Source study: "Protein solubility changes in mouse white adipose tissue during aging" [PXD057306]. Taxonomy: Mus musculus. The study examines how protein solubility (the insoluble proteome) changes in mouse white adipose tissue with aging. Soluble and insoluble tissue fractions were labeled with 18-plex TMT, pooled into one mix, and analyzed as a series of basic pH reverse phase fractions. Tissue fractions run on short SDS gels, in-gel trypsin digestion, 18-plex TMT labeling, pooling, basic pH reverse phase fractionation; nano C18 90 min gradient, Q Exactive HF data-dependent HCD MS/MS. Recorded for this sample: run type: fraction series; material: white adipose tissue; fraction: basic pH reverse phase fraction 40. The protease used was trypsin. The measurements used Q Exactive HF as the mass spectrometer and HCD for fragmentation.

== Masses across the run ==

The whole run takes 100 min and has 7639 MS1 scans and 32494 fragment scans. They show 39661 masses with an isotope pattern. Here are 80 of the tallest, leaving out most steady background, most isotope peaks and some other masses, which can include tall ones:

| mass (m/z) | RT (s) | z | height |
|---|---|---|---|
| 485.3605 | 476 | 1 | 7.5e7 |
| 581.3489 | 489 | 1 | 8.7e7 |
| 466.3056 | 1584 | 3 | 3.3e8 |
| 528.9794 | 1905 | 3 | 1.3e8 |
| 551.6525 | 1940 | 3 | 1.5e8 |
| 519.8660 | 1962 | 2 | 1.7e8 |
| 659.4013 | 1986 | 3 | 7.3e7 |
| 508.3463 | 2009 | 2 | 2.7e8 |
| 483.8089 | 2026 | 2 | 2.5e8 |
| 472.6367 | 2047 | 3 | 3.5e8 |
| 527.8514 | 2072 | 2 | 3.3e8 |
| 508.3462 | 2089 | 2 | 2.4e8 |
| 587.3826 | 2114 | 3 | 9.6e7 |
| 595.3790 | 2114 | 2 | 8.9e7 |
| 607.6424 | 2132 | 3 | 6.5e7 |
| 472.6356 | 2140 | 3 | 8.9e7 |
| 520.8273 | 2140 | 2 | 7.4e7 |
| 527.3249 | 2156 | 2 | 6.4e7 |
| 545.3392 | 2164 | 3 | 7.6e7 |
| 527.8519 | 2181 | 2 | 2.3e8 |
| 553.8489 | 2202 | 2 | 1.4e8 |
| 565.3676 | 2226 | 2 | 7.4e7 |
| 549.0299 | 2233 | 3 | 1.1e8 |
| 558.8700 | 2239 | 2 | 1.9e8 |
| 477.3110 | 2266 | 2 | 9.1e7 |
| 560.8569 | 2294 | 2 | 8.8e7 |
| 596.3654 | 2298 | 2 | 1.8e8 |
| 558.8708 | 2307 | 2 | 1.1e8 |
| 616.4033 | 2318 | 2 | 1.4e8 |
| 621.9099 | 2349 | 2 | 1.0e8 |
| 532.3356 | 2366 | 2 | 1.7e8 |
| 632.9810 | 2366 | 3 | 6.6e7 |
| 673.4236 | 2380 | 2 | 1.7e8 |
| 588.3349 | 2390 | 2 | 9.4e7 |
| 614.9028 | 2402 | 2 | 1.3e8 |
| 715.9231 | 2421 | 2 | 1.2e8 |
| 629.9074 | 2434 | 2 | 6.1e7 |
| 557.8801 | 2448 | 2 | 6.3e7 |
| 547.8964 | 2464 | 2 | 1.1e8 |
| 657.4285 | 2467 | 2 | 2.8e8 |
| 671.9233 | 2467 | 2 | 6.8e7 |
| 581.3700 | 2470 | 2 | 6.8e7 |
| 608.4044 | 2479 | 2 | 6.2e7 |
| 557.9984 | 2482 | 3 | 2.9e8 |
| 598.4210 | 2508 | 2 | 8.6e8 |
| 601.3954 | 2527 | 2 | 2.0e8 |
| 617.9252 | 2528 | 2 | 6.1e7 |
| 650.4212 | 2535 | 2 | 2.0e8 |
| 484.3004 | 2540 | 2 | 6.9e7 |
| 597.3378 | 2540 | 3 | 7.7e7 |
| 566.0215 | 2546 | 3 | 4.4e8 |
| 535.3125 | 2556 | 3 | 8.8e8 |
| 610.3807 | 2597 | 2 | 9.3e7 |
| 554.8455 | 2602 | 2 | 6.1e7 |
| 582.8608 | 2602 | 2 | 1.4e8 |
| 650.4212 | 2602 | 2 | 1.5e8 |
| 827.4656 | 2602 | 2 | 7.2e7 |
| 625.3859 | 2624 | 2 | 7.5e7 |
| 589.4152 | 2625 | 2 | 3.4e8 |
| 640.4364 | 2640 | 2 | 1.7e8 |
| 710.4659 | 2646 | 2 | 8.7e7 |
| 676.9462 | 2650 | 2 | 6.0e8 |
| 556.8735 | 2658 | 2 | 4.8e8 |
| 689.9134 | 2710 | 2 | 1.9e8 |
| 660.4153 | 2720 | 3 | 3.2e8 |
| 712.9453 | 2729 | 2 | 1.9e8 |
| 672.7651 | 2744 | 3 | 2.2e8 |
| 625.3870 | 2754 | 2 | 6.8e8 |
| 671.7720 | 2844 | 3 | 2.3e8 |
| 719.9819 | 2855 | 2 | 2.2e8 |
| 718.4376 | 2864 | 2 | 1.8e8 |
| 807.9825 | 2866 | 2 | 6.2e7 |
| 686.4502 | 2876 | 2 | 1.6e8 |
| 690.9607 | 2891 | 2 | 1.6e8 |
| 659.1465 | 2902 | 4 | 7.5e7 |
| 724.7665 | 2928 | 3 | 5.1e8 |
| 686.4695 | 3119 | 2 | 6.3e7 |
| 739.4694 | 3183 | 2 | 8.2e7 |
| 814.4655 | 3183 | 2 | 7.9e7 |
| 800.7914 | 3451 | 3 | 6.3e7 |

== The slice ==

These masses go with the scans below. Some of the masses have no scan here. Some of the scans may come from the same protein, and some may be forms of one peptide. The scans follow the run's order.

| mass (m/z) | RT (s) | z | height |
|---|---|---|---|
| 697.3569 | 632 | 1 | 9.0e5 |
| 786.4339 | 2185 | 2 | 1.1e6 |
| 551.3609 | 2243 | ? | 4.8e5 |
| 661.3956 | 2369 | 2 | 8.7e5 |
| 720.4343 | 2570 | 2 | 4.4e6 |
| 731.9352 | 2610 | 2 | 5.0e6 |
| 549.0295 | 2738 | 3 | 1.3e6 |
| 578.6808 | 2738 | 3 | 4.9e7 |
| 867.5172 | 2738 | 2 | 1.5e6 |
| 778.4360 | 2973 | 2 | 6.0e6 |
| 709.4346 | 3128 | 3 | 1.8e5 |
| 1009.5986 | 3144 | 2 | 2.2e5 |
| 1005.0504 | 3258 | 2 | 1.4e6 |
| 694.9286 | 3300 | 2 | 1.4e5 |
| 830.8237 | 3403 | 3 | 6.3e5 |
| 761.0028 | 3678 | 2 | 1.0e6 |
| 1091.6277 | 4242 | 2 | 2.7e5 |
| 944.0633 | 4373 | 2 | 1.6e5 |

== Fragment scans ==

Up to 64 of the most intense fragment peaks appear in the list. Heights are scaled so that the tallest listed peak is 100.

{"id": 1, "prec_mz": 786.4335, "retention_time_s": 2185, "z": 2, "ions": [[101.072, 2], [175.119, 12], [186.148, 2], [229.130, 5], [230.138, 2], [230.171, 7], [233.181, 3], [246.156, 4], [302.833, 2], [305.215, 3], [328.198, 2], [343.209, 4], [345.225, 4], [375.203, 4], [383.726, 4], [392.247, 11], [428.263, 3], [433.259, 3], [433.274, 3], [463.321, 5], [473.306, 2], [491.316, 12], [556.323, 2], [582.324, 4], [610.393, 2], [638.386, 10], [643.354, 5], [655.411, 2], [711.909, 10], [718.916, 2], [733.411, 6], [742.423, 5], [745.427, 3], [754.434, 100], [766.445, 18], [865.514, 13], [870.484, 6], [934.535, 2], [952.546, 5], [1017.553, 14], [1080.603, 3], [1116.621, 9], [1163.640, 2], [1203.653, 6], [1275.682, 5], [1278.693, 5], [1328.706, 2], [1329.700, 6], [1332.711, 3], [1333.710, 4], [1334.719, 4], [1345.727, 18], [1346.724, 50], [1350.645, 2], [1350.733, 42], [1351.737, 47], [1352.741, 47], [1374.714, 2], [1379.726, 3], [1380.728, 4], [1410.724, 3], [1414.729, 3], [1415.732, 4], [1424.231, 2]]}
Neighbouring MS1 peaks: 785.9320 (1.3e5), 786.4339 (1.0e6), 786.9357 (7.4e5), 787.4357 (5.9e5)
Potential peptides:
1. [TMTpro]-SVFQVSQM[Oxidation]VAR	0.99
Source protein: Carbonyl reductase [NADPH] 2 (Cbr2, P08074)
Fragment assignments: 101.072 [Imm-Q], 175.119 [y1+], 229.130 [y2-NH3+], 246.156 [y2+], 305.215 [intact tag], 328.198 [y3-NH3+], 345.225 [y3+], 392.247 [b1+], 428.263 [y4-CH4SO+], 463.321 [a2+], 473.306 [b2-H2O+], 491.316 [b2+], 556.323 [y5-CH4SO+], 610.393 [a3+], 638.386 [b3+], 643.354 [y6-CH4SO+], 742.423 [y7-CH4SO+], 754.434 [parent-CH4SO++], 766.445 [b4+], 865.514 [b5+], 870.484 [y8-CH4SO+], 934.535 [b6-H2O+], 952.546 [b6+], 1017.553 [y9-CH4SO+], 1080.603 [b7+], 1116.621 [y10-CH4SO+], 1163.640 [b8-CH4SO+], 1379.726 [b10-H2O+], 1380.728 [b10-NH3+]

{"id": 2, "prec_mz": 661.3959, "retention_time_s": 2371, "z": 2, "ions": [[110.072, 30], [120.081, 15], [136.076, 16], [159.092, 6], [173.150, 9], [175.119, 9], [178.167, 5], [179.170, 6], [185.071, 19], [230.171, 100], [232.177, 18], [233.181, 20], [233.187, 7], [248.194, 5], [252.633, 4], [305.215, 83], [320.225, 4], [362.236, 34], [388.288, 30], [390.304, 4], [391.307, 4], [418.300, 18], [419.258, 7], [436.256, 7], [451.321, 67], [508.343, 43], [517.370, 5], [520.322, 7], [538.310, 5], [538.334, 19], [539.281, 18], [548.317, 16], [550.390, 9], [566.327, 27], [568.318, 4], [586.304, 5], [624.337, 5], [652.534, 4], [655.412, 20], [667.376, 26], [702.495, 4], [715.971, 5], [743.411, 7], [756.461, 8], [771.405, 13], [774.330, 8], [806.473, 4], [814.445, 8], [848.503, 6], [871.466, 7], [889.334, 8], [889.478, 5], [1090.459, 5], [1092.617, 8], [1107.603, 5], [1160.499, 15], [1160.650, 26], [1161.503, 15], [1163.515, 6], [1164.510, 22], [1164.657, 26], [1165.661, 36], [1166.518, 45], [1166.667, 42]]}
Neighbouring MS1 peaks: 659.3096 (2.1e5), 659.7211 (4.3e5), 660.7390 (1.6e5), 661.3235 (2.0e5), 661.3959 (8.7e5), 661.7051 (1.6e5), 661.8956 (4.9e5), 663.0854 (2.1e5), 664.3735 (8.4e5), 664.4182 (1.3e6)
Potential peptides:
1. [TMTpro]-GGFTFGK[TMTpro]	0.99
Source protein: Nuclear pore complex protein Nup153 (Nup153, E9Q3G8)
Fragment assignments: 120.081 [Imm-F], 305.215 [intact tag], 362.236 [b1+], 419.258 [b2+], 451.321 [y1+], 508.343 [y2+], 538.334 [a3+], 548.317 [b3-H2O+], 566.327 [b3+], 655.412 [y3+], 667.376 [b4+], 756.461 [y4+], 814.445 [b5+], 871.466 [b6+]

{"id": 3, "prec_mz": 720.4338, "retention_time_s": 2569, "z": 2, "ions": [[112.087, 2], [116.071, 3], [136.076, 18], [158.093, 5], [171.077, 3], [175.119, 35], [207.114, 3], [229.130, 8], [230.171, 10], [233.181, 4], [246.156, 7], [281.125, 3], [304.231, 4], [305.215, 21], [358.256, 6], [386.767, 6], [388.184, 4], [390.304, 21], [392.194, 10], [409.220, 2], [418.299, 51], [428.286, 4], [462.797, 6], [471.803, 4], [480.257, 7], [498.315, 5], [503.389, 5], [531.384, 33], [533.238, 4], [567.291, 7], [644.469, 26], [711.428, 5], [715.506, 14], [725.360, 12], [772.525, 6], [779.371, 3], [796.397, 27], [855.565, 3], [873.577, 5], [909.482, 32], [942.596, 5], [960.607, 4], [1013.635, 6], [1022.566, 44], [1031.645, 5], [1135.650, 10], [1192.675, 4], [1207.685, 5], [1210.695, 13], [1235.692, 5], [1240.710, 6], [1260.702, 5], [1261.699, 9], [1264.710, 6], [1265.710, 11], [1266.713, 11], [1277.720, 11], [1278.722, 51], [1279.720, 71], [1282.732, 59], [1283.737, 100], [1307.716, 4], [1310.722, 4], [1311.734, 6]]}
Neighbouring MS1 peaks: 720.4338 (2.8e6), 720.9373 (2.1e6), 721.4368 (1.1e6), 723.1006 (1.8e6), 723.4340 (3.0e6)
Potential peptides:
1. [TMTpro]-LIIAGTSAYAR	0.99
Source protein: Serine hydroxymethyltransferase, mitochondrial (Shmt2, Q9CZN7)
Fragment assignments: 112.087 [Imm-R-NH3], 136.076 [Imm-Y], 158.093 [y1-NH3+], 175.119 [y1+], 229.130 [y2-NH3+], 246.156 [y2+], 305.215 [intact tag], 390.304 [a1+], 392.194 [y3-NH3+], 409.220 [y3+], 418.299 [b1+], 480.257 [y4+], 503.389 [a2+], 531.384 [b2+], 567.291 [y5+], 644.469 [b3+], 711.428 [parent-H2O++], 715.506 [b4+], 725.360 [y7+], 772.525 [b5+], 779.371 [y8-NH3+], 796.397 [y8+], 855.565 [b6-H2O+], 873.577 [b6+], 909.482 [y9+], 942.596 [b7-H2O+], 960.607 [b7+], 1013.635 [b8-H2O+], 1022.566 [y10+], 1031.645 [b8+]

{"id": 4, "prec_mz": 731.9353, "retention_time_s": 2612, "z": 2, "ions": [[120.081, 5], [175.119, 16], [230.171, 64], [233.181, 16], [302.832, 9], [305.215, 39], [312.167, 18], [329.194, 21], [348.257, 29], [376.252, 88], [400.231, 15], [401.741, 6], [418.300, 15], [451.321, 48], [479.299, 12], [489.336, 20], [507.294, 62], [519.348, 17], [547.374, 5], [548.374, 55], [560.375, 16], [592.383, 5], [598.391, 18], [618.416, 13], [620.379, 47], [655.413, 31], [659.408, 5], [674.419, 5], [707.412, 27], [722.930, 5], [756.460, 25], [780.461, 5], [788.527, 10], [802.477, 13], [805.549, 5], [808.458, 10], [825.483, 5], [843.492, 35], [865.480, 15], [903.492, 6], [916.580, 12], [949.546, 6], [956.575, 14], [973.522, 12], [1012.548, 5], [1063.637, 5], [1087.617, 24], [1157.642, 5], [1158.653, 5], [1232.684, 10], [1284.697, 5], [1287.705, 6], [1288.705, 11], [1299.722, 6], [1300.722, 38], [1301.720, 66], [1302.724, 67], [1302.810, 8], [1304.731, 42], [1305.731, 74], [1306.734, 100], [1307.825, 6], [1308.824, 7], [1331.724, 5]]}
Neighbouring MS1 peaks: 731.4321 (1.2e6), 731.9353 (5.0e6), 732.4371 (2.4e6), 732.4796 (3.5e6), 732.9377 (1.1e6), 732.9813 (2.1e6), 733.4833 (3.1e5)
Potential peptides:
1. [TMTpro]-AMLSTGFK[TMTpro]	0.99
Source protein: Carbamoyl-phosphate synthase [ammonia], mitochondrial (Cps1, Q8C196) (or a close relative)
Fragment assignments: 120.081 [Imm-F], 305.215 [intact tag], 348.257 [a1+], 376.252 [b1+], 451.321 [y1+], 479.299 [a2+], 507.294 [b2+], 592.383 [a3+], 598.391 [y2+], 620.379 [b3+], 655.413 [y3+], 707.412 [b4+], 722.930 [parent-H2O++], 756.460 [y4+], 780.461 [a5+], 808.458 [b5+], 825.483 [y5-H2O+], 843.492 [y5+], 865.480 [b6+], 956.575 [y6+], 1012.548 [b7+], 1087.617 [y7+]
Looks chimeric with: [TMTpro]-ALANQFLAPGR, charge 2, m/z 731.43; its peaks: 175.119 [y1+], 329.194 [y3+], 400.231 [y4+], 489.336 [b2+], 560.375 [b3+], 674.419 [b4+], 802.477 [b5+], 949.546 [b6+], 973.522 [y9+]

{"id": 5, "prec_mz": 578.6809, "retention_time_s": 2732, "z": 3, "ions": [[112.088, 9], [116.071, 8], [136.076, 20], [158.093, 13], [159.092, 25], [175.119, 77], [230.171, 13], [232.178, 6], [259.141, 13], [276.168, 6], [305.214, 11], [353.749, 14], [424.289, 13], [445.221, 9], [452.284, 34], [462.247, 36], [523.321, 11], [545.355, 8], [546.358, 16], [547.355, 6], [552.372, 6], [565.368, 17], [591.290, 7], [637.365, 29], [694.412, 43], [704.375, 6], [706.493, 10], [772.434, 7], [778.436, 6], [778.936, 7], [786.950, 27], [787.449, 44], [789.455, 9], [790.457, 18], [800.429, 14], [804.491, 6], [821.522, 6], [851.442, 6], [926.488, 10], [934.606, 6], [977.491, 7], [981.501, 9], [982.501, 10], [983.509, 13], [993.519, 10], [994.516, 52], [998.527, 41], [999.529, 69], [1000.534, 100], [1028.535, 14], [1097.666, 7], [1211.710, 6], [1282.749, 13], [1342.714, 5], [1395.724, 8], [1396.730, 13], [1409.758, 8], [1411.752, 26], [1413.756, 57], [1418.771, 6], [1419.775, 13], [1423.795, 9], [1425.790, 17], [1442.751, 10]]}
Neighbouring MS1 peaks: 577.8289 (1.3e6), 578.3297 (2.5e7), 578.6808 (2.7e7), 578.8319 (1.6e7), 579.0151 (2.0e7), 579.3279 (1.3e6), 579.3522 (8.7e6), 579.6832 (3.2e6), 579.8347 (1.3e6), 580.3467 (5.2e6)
Potential peptides:
1. [TMTpro]-FANYIDK[TMTpro]VR	0.99
Source protein: Vimentin (Vim, P20152)
Fragment assignments: 112.088 [Imm-R-NH3], 136.076 [Imm-Y], 158.093 [y1-NH3+], 175.119 [y1+], 305.214 [intact tag], 353.749 [y3++], 424.289 [a1+], 452.284 [b1+], 523.321 [b2+], 637.365 [b3+], 706.493 [y3+], 772.434 [a4+], 800.429 [b4+], 804.491 [y4-NH3+], 821.522 [y4+], 934.606 [y5+], 1028.535 [b6+], 1097.666 [y6+], 1211.710 [y7+], 1282.749 [y8+]

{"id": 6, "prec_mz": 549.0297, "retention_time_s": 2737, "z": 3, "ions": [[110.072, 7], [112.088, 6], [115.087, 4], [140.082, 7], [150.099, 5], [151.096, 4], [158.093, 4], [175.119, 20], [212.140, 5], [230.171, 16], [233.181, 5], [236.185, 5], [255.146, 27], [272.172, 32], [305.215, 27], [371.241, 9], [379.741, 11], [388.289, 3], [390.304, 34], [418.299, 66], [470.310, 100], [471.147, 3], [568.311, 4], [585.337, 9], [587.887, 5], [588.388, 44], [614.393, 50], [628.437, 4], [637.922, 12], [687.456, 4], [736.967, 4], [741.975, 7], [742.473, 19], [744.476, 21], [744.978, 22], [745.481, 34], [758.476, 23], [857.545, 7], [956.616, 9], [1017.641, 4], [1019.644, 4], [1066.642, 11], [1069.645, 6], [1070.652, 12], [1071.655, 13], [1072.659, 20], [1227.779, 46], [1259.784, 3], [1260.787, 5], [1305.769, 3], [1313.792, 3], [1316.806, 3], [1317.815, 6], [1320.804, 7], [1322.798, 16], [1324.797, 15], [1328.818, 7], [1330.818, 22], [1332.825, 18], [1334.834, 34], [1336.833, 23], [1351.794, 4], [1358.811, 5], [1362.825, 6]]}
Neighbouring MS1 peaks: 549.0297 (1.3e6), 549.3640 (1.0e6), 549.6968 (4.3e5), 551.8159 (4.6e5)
Potential peptides:
1. [TMTpro]-IPLK[TMTpro]DVVPR	0.99
Source protein: Tyrosine-protein kinase CSK (Csk, P41241)
Fragment assignments: 112.088 [Imm-R-NH3], 158.093 [y1-NH3+], 175.119 [y1+], 255.146 [y2-NH3+], 272.172 [y2+], 305.215 [intact tag], 371.241 [y3+], 390.304 [a1+], 418.299 [b1+], 470.310 [y4+], 568.311 [y5-NH3+], 585.337 [y5+], 588.388 [b5++], 614.393 [y8++], 628.437 [b3+], 637.922 [b6++], 687.456 [b7++], 758.476 [internal PLK[TMTpro]D], 857.545 [internal PLK[TMTpro]DV], 956.616 [internal PLK[TMTpro]DVV], 1017.641 [y6+], 1227.779 [y8+]

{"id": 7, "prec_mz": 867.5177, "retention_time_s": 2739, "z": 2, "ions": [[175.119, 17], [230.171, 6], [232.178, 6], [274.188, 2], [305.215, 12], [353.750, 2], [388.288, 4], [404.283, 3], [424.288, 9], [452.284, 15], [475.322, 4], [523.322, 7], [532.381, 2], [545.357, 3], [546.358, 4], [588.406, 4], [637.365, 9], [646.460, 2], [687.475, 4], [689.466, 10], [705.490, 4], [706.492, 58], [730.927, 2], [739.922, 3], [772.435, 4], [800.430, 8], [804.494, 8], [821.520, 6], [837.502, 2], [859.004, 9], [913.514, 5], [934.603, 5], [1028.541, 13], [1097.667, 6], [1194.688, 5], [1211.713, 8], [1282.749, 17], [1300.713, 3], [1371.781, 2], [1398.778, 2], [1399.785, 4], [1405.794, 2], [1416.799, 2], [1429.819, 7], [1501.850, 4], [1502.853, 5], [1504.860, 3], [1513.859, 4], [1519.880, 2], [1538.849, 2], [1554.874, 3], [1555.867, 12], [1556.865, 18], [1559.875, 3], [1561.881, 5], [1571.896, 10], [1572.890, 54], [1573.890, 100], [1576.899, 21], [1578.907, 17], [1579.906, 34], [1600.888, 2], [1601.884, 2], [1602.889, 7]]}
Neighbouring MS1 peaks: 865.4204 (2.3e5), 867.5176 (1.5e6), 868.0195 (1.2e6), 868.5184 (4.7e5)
Same neutral mass as scan 5, in a different charge state and at about the same time. Recurring here: that scan's b6+, y1+, y3+, y4+, y5+, y6+, y7+ and y8+.
Potential peptides:
1. [TMTpro]-FANYIDK[TMTpro]VR	0.99
Source protein: Vimentin (Vim, P20152)
Fragment assignments: 175.119 [y1+], 274.188 [y2+], 305.215 [intact tag], 424.288 [a1+], 452.284 [b1+], 523.322 [b2+], 637.365 [b3+], 689.466 [y3-NH3+], 706.492 [y3+], 730.927 [b7++], 772.435 [a4+], 800.430 [b4+], 804.494 [y4-NH3+], 821.520 [y4+], 859.004 [parent-NH3++], 913.514 [b5+], 934.603 [y5+], 1028.541 [b6+], 1097.667 [y6+], 1194.688 [y7-NH3+], 1211.713 [y7+], 1282.749 [y8+]

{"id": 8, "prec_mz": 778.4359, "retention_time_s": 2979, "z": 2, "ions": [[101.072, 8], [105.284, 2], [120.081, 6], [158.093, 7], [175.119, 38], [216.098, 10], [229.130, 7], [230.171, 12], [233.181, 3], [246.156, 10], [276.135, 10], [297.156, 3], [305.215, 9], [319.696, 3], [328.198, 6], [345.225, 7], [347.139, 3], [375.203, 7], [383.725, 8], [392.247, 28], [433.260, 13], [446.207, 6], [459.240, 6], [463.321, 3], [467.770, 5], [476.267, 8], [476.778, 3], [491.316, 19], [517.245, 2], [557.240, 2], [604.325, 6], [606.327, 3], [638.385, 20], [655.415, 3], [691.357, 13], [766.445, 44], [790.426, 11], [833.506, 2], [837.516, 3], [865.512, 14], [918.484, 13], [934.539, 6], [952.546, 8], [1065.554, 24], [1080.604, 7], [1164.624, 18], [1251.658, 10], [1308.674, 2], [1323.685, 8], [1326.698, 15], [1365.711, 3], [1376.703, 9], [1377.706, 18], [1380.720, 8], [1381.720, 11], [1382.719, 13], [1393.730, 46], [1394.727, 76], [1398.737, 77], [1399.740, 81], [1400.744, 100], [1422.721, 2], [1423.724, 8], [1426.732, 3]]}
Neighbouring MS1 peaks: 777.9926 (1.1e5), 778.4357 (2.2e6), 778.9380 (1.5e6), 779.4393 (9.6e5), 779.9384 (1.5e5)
Against scan 1, this peptide measures about 16.00 Da lighter. Shared peaks include that scan's b3+, b4+, b5+, b6+, b7+, y1+, y2+ and y3+.
Potential peptides:
1. [TMTpro]-SVFQVSQMVAR	0.99
Source protein: Carbonyl reductase [NADPH] 2 (Cbr2, P08074)
Fragment assignments: 101.072 [Imm-Q], 120.081 [Imm-F], 158.093 [y1-NH3+], 175.119 [y1+], 229.130 [y2-NH3+], 246.156 [y2+], 305.215 [intact tag], 328.198 [y3-NH3+], 345.225 [y3+], 347.139 [internal SQM], 375.203 [internal VFQ], 392.247 [b1+], 446.207 [internal VSQM], 459.240 [y4-NH3+], 463.321 [a2+], 476.267 [y4+], 491.316 [b2+], 604.325 [y5+], 638.385 [b3+], 691.357 [y6+], 766.445 [b4+], 790.426 [y7+], 837.516 [a5+], 865.512 [b5+], 918.484 [y8+], 934.539 [b6-H2O+], 952.546 [b6+], 1065.554 [y9+], 1080.604 [b7+], 1164.624 [y10+]

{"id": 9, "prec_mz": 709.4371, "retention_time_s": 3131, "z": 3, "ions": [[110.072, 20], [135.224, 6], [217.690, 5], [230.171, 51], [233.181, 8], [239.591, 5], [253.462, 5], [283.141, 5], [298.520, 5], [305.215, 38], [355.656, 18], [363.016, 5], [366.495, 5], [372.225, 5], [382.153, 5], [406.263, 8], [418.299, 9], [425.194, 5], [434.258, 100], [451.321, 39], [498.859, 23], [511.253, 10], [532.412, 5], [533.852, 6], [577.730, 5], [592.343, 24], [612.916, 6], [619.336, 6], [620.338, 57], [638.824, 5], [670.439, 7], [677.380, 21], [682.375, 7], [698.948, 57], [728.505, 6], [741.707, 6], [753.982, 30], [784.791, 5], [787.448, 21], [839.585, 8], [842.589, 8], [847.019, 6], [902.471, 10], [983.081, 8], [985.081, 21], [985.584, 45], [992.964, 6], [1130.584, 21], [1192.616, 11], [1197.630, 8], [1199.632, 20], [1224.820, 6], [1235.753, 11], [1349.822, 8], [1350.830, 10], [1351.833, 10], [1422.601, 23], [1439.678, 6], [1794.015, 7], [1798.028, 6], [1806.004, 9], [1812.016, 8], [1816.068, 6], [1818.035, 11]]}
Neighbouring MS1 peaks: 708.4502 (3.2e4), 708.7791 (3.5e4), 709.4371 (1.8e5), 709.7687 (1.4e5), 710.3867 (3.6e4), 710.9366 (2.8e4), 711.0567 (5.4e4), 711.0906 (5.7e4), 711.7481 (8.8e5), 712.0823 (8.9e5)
Potential peptides:
1. [TMTpro]-EWPANLDLK[TMTpro]K[TMTpro]	0.90
Source protein: Carbamoyl-phosphate synthase [ammonia], mitochondrial (Cps1, Q8C196)
Fragment assignments: 283.141 [internal PAN], 305.215 [intact tag], 406.263 [a1+], 434.258 [b1+], 451.321 [y1+], 498.859 [y3++], 511.253 [internal PANLD], 592.343 [a2+], 612.916 [y5++], 620.338 [b2+], 753.982 [y8++], 847.019 [y9++], 902.471 [b5+], 1130.584 [b7+], 1224.820 [y5+]

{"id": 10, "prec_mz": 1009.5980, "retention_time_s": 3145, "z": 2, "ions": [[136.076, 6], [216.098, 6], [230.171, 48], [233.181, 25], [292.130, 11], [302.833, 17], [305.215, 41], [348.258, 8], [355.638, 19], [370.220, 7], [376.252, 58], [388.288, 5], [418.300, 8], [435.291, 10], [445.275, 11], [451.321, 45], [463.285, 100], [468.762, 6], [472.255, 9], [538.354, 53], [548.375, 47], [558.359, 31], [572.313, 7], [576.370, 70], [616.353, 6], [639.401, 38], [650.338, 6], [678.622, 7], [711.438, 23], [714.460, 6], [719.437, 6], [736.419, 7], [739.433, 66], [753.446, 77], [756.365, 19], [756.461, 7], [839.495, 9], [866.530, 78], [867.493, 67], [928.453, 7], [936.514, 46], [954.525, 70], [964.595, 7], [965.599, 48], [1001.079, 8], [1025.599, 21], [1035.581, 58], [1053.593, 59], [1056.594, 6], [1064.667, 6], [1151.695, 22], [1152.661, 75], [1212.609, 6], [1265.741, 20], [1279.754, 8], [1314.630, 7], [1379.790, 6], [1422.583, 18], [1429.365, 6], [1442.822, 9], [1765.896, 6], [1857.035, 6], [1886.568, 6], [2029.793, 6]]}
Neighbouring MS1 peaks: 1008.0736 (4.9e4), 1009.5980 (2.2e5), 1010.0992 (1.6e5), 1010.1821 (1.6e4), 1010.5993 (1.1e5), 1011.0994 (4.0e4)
Potential peptides:
1. [TMTpro]-ASIYQSVVINTSK[TMTpro]	0.99
Source protein: Flavin-containing monooxygenase 5 (Fmo5, P97872)
Fragment assignments: 136.076 [Imm-Y], 216.098 [internal QS], 292.130 [internal YQ], 305.215 [intact tag], 348.258 [a1+], 376.252 [b1+], 435.291 [a2+], 445.275 [b2-H2O+], 451.321 [y1+], 463.285 [b2+], 538.354 [y2+], 548.375 [a3+], 558.359 [b3-H2O+], 576.370 [b3+], 639.401 [y3+], 711.438 [a4+], 736.419 [y4-NH3+], 739.433 [b4+], 753.446 [y4+], 839.495 [a5+], 866.530 [y5+], 867.493 [b5+], 936.514 [b6-H2O+], 954.525 [b6+], 965.599 [y6+], 1001.079 [parent-NH3++], 1025.599 [a7+], 1035.581 [b7-H2O+], 1053.593 [b7+], 1064.667 [y7+], 1151.695 [y8+], 1152.661 [b8+], 1265.741 [b9+], 1279.754 [y9+], 1379.790 [b10+], 1442.822 [y10+]

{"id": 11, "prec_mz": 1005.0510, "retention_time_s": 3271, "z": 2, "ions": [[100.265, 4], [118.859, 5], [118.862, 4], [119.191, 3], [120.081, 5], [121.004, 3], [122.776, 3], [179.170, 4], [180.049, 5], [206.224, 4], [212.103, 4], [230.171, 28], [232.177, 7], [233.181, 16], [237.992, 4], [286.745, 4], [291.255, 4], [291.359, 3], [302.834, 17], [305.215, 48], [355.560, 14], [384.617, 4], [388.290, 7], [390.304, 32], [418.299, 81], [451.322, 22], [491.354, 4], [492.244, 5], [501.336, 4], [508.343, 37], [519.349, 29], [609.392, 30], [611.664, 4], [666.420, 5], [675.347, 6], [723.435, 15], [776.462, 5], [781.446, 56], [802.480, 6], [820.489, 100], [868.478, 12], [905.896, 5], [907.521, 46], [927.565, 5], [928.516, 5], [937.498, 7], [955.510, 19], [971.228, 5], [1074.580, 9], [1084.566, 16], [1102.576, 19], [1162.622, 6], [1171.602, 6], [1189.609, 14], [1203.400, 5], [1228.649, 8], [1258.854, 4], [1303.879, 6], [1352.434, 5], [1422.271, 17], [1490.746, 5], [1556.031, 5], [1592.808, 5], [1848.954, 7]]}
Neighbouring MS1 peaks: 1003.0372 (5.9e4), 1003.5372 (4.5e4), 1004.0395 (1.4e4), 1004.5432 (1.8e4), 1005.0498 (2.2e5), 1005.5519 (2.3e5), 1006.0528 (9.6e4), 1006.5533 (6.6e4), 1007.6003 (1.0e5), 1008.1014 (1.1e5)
Potential peptides:
1. [TMTpro]-LTFDSSFSPNTGK[TMTpro]	0.99
Source protein: Non-selective voltage-gated ion channel VDAC1 (Vdac1, Q60932)
Fragment assignments: 120.081 [Imm-F], 212.103 [internal PN], 305.215 [intact tag], 390.304 [a1+], 418.299 [b1+], 451.322 [y1+], 491.354 [a2+], 501.336 [b2-H2O+], 508.343 [y2+], 519.349 [b2+], 609.392 [y3+], 666.420 [b3+], 723.435 [y4+], 781.446 [b4+], 802.480 [y5-H2O+], 820.489 [y5+], 868.478 [b5+], 907.521 [y6+], 937.498 [b6-H2O+], 955.510 [b6+], 1074.580 [a7+], 1084.566 [b7-H2O+], 1102.576 [b7+], 1171.602 [b8-H2O+], 1189.609 [b8+], 1228.649 [y9+], 1490.746 [y11+]

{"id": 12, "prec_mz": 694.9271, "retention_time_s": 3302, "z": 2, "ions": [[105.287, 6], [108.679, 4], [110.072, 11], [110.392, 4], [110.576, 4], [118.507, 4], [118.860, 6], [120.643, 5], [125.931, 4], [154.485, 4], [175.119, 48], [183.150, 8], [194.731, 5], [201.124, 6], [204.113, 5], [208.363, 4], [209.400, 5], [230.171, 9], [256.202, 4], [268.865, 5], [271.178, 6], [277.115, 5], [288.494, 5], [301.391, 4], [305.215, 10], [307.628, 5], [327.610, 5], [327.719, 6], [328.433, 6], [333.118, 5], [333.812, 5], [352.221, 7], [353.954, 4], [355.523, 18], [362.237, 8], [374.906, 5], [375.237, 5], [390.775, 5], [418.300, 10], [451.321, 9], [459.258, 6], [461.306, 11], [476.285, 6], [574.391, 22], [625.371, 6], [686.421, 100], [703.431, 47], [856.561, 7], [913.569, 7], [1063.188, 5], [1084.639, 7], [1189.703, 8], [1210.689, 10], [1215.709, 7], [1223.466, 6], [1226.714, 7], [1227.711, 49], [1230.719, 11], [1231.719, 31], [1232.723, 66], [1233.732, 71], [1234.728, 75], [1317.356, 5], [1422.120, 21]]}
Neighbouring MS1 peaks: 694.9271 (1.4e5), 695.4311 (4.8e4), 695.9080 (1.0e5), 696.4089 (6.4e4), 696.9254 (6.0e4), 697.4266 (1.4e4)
Potential peptides:
1. [TMTpro]-GVLEPLTSLR	0.99
Source protein: Protein TANC1 (Tanc1, Q0VGY8)
Fragment assignments: 175.119 [y1+], 271.178 [y2-NH3+], 305.215 [intact tag], 362.237 [b1+], 375.237 [y3+], 459.258 [y4-NH3+], 461.306 [b2+], 476.285 [y4+], 574.391 [b3+], 686.421 [y6+], 703.431 [b4+], 913.569 [b6+]

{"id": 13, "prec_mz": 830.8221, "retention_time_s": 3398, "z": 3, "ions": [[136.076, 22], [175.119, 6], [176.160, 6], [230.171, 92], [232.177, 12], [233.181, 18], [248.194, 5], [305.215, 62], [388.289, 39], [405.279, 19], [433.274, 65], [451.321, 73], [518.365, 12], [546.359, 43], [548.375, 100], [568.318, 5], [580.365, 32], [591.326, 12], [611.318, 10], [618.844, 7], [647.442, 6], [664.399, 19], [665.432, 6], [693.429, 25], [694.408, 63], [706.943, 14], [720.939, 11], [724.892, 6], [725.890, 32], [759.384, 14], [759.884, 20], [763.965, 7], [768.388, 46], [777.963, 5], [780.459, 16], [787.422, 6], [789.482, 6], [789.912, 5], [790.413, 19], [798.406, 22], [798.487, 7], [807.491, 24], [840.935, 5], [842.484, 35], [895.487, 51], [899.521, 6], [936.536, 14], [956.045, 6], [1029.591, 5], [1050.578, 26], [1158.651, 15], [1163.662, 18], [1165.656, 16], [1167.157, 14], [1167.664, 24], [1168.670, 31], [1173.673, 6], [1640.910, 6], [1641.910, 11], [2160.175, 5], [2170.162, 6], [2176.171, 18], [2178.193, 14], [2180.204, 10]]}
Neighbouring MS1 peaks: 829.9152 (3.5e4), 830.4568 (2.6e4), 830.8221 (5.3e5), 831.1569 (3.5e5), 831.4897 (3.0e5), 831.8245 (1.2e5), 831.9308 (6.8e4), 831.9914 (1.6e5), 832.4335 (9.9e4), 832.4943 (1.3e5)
Potential peptides:
1. [TMTpro]-QLFSDK[TMTpro]LNEINEK[TMTpro]	0.99
Source protein: Carbamoyl-phosphate synthase [ammonia], mitochondrial (Cps1, Q8C196)
Fragment assignments: 305.215 [intact tag], 405.279 [a1+], 433.274 [b1+], 451.321 [y1+], 518.365 [a2+], 546.359 [b2+], 580.365 [y2+], 664.399 [b6++], 665.432 [a3+], 693.429 [b3+], 694.408 [y3+], 720.939 [b7++], 777.963 [b8++], 780.459 [b4+], 789.482 [y4-H2O+], 798.487 [y8++], 807.491 [y4+], 842.484 [b9++], 895.487 [b5+], 899.521 [y10++], 936.536 [y5+], 956.045 [b11++], 1029.591 [y12++], 1050.578 [y6+], 1163.662 [y7+]

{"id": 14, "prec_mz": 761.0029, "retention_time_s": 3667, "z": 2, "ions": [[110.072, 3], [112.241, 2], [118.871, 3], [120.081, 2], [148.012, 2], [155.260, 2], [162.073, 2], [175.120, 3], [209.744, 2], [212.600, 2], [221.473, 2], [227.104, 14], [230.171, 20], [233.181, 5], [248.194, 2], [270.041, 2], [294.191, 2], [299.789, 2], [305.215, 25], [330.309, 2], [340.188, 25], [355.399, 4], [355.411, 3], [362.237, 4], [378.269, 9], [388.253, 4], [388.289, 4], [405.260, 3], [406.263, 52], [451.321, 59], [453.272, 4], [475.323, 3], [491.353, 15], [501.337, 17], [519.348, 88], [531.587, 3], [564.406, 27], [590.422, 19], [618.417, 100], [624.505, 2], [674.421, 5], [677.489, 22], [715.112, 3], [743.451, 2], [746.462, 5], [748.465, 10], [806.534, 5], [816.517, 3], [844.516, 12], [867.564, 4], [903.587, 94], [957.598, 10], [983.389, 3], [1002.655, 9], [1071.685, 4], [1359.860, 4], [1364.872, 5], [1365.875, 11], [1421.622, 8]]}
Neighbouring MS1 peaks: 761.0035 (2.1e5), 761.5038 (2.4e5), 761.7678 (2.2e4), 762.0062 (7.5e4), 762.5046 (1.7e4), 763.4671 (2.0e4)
Potential peptides:
1. [TMTpro]-TLVPELIK[TMTpro]	0.99
Source protein: Methylmalonyl-CoA mutase, mitochondrial (Mmut, P16332)
Fragment assignments: 227.104 [internal PE], 305.215 [intact tag], 340.188 [internal PEL], 378.269 [a1+], 406.263 [b1+], 451.321 [y1+], 453.272 [internal PELI], 491.353 [a2+], 501.337 [b2-H2O+], 519.348 [b2+], 564.406 [y2+], 590.422 [a3+], 618.417 [b3+], 677.489 [y3+], 806.534 [y4+], 816.517 [a5+], 844.516 [b5+], 903.587 [y5+], 957.598 [b6+], 1002.655 [y6+]

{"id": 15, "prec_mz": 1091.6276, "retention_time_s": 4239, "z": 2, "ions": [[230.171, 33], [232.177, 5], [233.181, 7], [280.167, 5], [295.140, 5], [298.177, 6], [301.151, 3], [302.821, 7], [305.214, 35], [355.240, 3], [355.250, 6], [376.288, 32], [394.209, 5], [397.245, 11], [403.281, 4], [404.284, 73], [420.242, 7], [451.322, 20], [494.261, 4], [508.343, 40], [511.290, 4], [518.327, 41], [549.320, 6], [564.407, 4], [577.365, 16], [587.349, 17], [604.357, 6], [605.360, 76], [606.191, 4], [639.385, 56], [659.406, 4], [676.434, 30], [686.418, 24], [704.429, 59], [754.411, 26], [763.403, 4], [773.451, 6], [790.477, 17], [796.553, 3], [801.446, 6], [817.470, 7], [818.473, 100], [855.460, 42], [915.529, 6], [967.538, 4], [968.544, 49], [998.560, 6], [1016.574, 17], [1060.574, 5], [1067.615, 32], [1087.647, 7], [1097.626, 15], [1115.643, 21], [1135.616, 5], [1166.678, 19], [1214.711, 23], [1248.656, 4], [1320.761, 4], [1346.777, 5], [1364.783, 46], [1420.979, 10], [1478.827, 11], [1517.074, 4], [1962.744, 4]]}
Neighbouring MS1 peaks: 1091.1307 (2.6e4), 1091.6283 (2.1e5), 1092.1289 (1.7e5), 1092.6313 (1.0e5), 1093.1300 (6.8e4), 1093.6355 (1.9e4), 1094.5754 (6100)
Potential peptides:
1. [TMTpro]-VNSVNPTVVLTDMGK[TMTpro]	0.99
Source protein: Carbonyl reductase [NADPH] 2 (Cbr2, P08074)
Fragment assignments: 280.167 [internal PTV-H2O], 298.177 [internal PTV], 301.151 [internal NSV], 305.214 [intact tag], 376.288 [a1+], 397.245 [internal PTVV], 404.284 [b1+], 451.322 [y1+], 508.343 [y2+], 518.327 [b2+], 577.365 [a3+], 587.349 [b3-H2O+], 605.360 [b3+], 639.385 [y3+], 676.434 [a4+], 686.418 [b4-H2O+], 704.429 [b4+], 754.411 [y4+], 790.477 [a5+], 801.446 [b5-NH3+], 818.473 [b5+], 855.460 [y5+], 915.529 [b6+], 968.544 [y6+], 998.560 [b7-H2O+], 1016.574 [b7+], 1067.615 [y7+], 1087.647 [a8+], 1097.626 [b8-H2O+], 1115.643 [b8+], 1166.678 [y8+], 1214.711 [b9+], 1346.777 [y10-H2O+], 1364.783 [y10+], 1478.827 [y11+]

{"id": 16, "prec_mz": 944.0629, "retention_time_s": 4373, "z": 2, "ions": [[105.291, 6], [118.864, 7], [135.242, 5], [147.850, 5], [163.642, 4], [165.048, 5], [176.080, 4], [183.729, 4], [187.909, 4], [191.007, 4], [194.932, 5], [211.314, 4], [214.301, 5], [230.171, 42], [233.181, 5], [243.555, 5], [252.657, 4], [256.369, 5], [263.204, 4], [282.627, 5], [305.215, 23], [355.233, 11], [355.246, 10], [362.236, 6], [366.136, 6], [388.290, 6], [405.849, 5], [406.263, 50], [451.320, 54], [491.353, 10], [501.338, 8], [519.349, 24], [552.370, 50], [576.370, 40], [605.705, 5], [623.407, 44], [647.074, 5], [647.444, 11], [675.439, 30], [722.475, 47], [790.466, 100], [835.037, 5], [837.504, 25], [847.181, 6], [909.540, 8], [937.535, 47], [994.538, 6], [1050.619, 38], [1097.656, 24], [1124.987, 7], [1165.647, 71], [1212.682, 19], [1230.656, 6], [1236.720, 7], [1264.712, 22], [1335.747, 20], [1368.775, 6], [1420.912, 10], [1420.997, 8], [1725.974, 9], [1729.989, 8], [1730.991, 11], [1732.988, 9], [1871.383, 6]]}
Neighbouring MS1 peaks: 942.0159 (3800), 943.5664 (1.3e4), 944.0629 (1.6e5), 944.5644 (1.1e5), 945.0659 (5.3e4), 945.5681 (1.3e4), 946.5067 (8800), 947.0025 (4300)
Potential peptides:
1. [TMTpro]-TLGVDFIDVATK[TMTpro]	0.99
Source protein: Carbamoyl-phosphate synthase [ammonia], mitochondrial (Cps1, Q8C196)
Fragment assignments: 305.215 [intact tag], 406.263 [b1+], 451.320 [y1+], 491.353 [a2+], 501.338 [b2-H2O+], 519.349 [b2+], 552.370 [y2+], 576.370 [b3+], 623.407 [y3+], 647.444 [a4+], 675.439 [b4+], 722.475 [y4+], 790.466 [b5+], 837.504 [y5+], 909.540 [a6+], 937.535 [b6+], 1050.619 [b7+], 1097.656 [y7+], 1165.647 [b8+], 1212.682 [y8+], 1236.720 [a9+], 1264.712 [b9+], 1335.747 [b10+], 1368.775 [y10+]

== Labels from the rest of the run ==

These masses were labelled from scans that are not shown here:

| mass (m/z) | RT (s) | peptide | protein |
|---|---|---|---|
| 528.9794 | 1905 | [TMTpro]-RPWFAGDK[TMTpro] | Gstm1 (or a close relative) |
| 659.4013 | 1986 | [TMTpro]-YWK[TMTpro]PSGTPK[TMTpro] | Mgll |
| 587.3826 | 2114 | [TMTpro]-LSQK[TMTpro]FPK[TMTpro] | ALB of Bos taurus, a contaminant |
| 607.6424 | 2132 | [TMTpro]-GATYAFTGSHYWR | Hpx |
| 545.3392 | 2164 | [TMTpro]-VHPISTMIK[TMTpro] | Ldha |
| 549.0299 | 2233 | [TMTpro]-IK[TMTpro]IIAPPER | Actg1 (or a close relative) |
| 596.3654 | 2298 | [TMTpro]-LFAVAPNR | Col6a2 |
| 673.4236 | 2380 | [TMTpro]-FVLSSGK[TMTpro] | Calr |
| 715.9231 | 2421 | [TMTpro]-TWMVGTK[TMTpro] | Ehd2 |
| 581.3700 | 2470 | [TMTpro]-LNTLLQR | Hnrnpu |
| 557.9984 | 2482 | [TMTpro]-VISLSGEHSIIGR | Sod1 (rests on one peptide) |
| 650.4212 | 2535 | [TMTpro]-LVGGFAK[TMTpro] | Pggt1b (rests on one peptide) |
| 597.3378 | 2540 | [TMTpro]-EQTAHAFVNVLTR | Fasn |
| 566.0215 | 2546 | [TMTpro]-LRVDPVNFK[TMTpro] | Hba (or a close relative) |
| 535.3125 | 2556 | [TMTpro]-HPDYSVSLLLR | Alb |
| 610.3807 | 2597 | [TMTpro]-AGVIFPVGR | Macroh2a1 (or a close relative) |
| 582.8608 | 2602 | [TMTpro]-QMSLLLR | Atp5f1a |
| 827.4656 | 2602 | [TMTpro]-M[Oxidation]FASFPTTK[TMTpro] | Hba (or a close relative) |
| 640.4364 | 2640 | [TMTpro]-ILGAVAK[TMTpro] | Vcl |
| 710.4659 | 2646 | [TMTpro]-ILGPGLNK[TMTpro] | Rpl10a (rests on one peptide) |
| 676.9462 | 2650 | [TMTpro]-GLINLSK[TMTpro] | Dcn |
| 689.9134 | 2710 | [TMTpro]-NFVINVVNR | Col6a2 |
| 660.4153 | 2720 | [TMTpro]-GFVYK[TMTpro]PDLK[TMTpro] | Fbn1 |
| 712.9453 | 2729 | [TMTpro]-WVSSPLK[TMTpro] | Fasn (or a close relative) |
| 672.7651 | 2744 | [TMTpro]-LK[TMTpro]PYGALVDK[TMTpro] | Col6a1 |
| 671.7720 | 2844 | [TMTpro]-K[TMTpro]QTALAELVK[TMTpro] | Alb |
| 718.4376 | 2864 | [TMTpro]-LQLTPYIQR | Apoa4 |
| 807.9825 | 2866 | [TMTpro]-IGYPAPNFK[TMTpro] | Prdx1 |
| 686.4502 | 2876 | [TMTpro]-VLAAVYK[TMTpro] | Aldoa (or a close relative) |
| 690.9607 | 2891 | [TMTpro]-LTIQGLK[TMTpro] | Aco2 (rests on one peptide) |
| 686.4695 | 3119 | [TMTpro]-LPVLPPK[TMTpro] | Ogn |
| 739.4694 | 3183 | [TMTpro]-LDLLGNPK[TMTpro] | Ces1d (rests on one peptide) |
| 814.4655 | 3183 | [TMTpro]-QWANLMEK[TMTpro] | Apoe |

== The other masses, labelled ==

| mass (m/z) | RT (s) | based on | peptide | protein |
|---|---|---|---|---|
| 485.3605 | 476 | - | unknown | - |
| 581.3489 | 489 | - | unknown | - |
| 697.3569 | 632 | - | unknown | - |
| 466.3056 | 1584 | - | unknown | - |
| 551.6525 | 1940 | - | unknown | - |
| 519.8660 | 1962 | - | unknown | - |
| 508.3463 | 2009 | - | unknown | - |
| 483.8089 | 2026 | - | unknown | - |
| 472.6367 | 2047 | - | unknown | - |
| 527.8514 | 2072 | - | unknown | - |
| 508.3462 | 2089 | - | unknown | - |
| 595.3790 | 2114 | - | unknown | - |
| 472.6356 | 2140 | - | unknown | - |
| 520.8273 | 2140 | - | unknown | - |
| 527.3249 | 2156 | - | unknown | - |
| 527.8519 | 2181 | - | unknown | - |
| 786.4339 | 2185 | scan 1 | [TMTpro]-SVFQVSQM[Oxidation]VAR | Cbr2 |
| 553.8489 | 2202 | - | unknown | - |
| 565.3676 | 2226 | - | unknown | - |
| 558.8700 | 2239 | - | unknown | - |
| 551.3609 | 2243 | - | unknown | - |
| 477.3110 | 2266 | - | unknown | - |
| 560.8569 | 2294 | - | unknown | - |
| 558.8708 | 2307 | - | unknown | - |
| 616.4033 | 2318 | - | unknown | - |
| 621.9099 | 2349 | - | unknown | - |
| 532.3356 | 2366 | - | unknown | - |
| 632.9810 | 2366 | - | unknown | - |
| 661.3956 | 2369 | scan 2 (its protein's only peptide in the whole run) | [TMTpro]-GGFTFGK[TMTpro] | Nup153 (rests on one peptide) |
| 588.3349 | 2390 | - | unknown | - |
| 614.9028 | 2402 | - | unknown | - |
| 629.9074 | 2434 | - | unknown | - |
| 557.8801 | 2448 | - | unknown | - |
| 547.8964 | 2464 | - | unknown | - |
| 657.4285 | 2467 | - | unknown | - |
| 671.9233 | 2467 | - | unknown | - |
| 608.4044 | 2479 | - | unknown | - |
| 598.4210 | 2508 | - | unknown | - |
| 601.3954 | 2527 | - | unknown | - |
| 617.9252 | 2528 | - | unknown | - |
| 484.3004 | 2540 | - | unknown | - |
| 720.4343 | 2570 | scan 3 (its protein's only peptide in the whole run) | [TMTpro]-LIIAGTSAYAR | Shmt2 (rests on one peptide) |
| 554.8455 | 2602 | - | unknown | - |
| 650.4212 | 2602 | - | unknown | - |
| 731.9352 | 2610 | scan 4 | [TMTpro]-AMLSTGFK[TMTpro] | Cps1 (or a close relative) |
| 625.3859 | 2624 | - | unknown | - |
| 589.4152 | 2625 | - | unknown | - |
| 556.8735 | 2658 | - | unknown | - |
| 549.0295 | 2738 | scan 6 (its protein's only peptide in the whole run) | [TMTpro]-IPLK[TMTpro]DVVPR | Csk (rests on one peptide) |
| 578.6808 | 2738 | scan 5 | [TMTpro]-FANYIDK[TMTpro]VR | Vim |
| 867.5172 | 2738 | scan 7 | [TMTpro]-FANYIDK[TMTpro]VR | Vim |
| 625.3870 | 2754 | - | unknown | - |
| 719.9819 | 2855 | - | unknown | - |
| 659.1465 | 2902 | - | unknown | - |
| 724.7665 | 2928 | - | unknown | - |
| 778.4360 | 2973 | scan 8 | [TMTpro]-SVFQVSQMVAR | Cbr2 |
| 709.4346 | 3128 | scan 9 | [TMTpro]-EWPANLDLK[TMTpro]K[TMTpro] | Cps1 |
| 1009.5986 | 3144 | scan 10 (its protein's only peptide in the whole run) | [TMTpro]-ASIYQSVVINTSK[TMTpro] | Fmo5 (rests on one peptide) |
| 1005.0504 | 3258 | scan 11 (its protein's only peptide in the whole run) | [TMTpro]-LTFDSSFSPNTGK[TMTpro] | Vdac1 (rests on one peptide) |
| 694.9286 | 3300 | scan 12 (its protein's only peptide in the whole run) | [TMTpro]-GVLEPLTSLR | Tanc1 (rests on one peptide) |
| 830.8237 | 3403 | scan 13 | [TMTpro]-QLFSDK[TMTpro]LNEINEK[TMTpro] | Cps1 |
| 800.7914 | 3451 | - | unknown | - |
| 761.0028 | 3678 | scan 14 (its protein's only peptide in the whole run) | [TMTpro]-TLVPELIK[TMTpro] | Mmut (rests on one peptide) |
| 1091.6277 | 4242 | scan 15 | [TMTpro]-VNSVNPTVVLTDMGK[TMTpro] | Cbr2 |
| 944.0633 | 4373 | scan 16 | [TMTpro]-TLGVDFIDVATK[TMTpro] | Cps1 |

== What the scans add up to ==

- Scans 1, 8 and 15: 2 peptides of Carbonyl reductase [NADPH] 2 (Cbr2, P08074). These scans cover residues 110-120 and 174-188 of its 244 residues.
- Scans 4, 9, 13 and 16: 4 peptides of Carbamoyl-phosphate synthase [ammonia], mitochondrial (Cps1, Q8C196). These scans cover residues 548-560, 832-841, 1270-1281 and 1349-1356 of its 1500 residues. 1 of the peptides could also come from a close relative.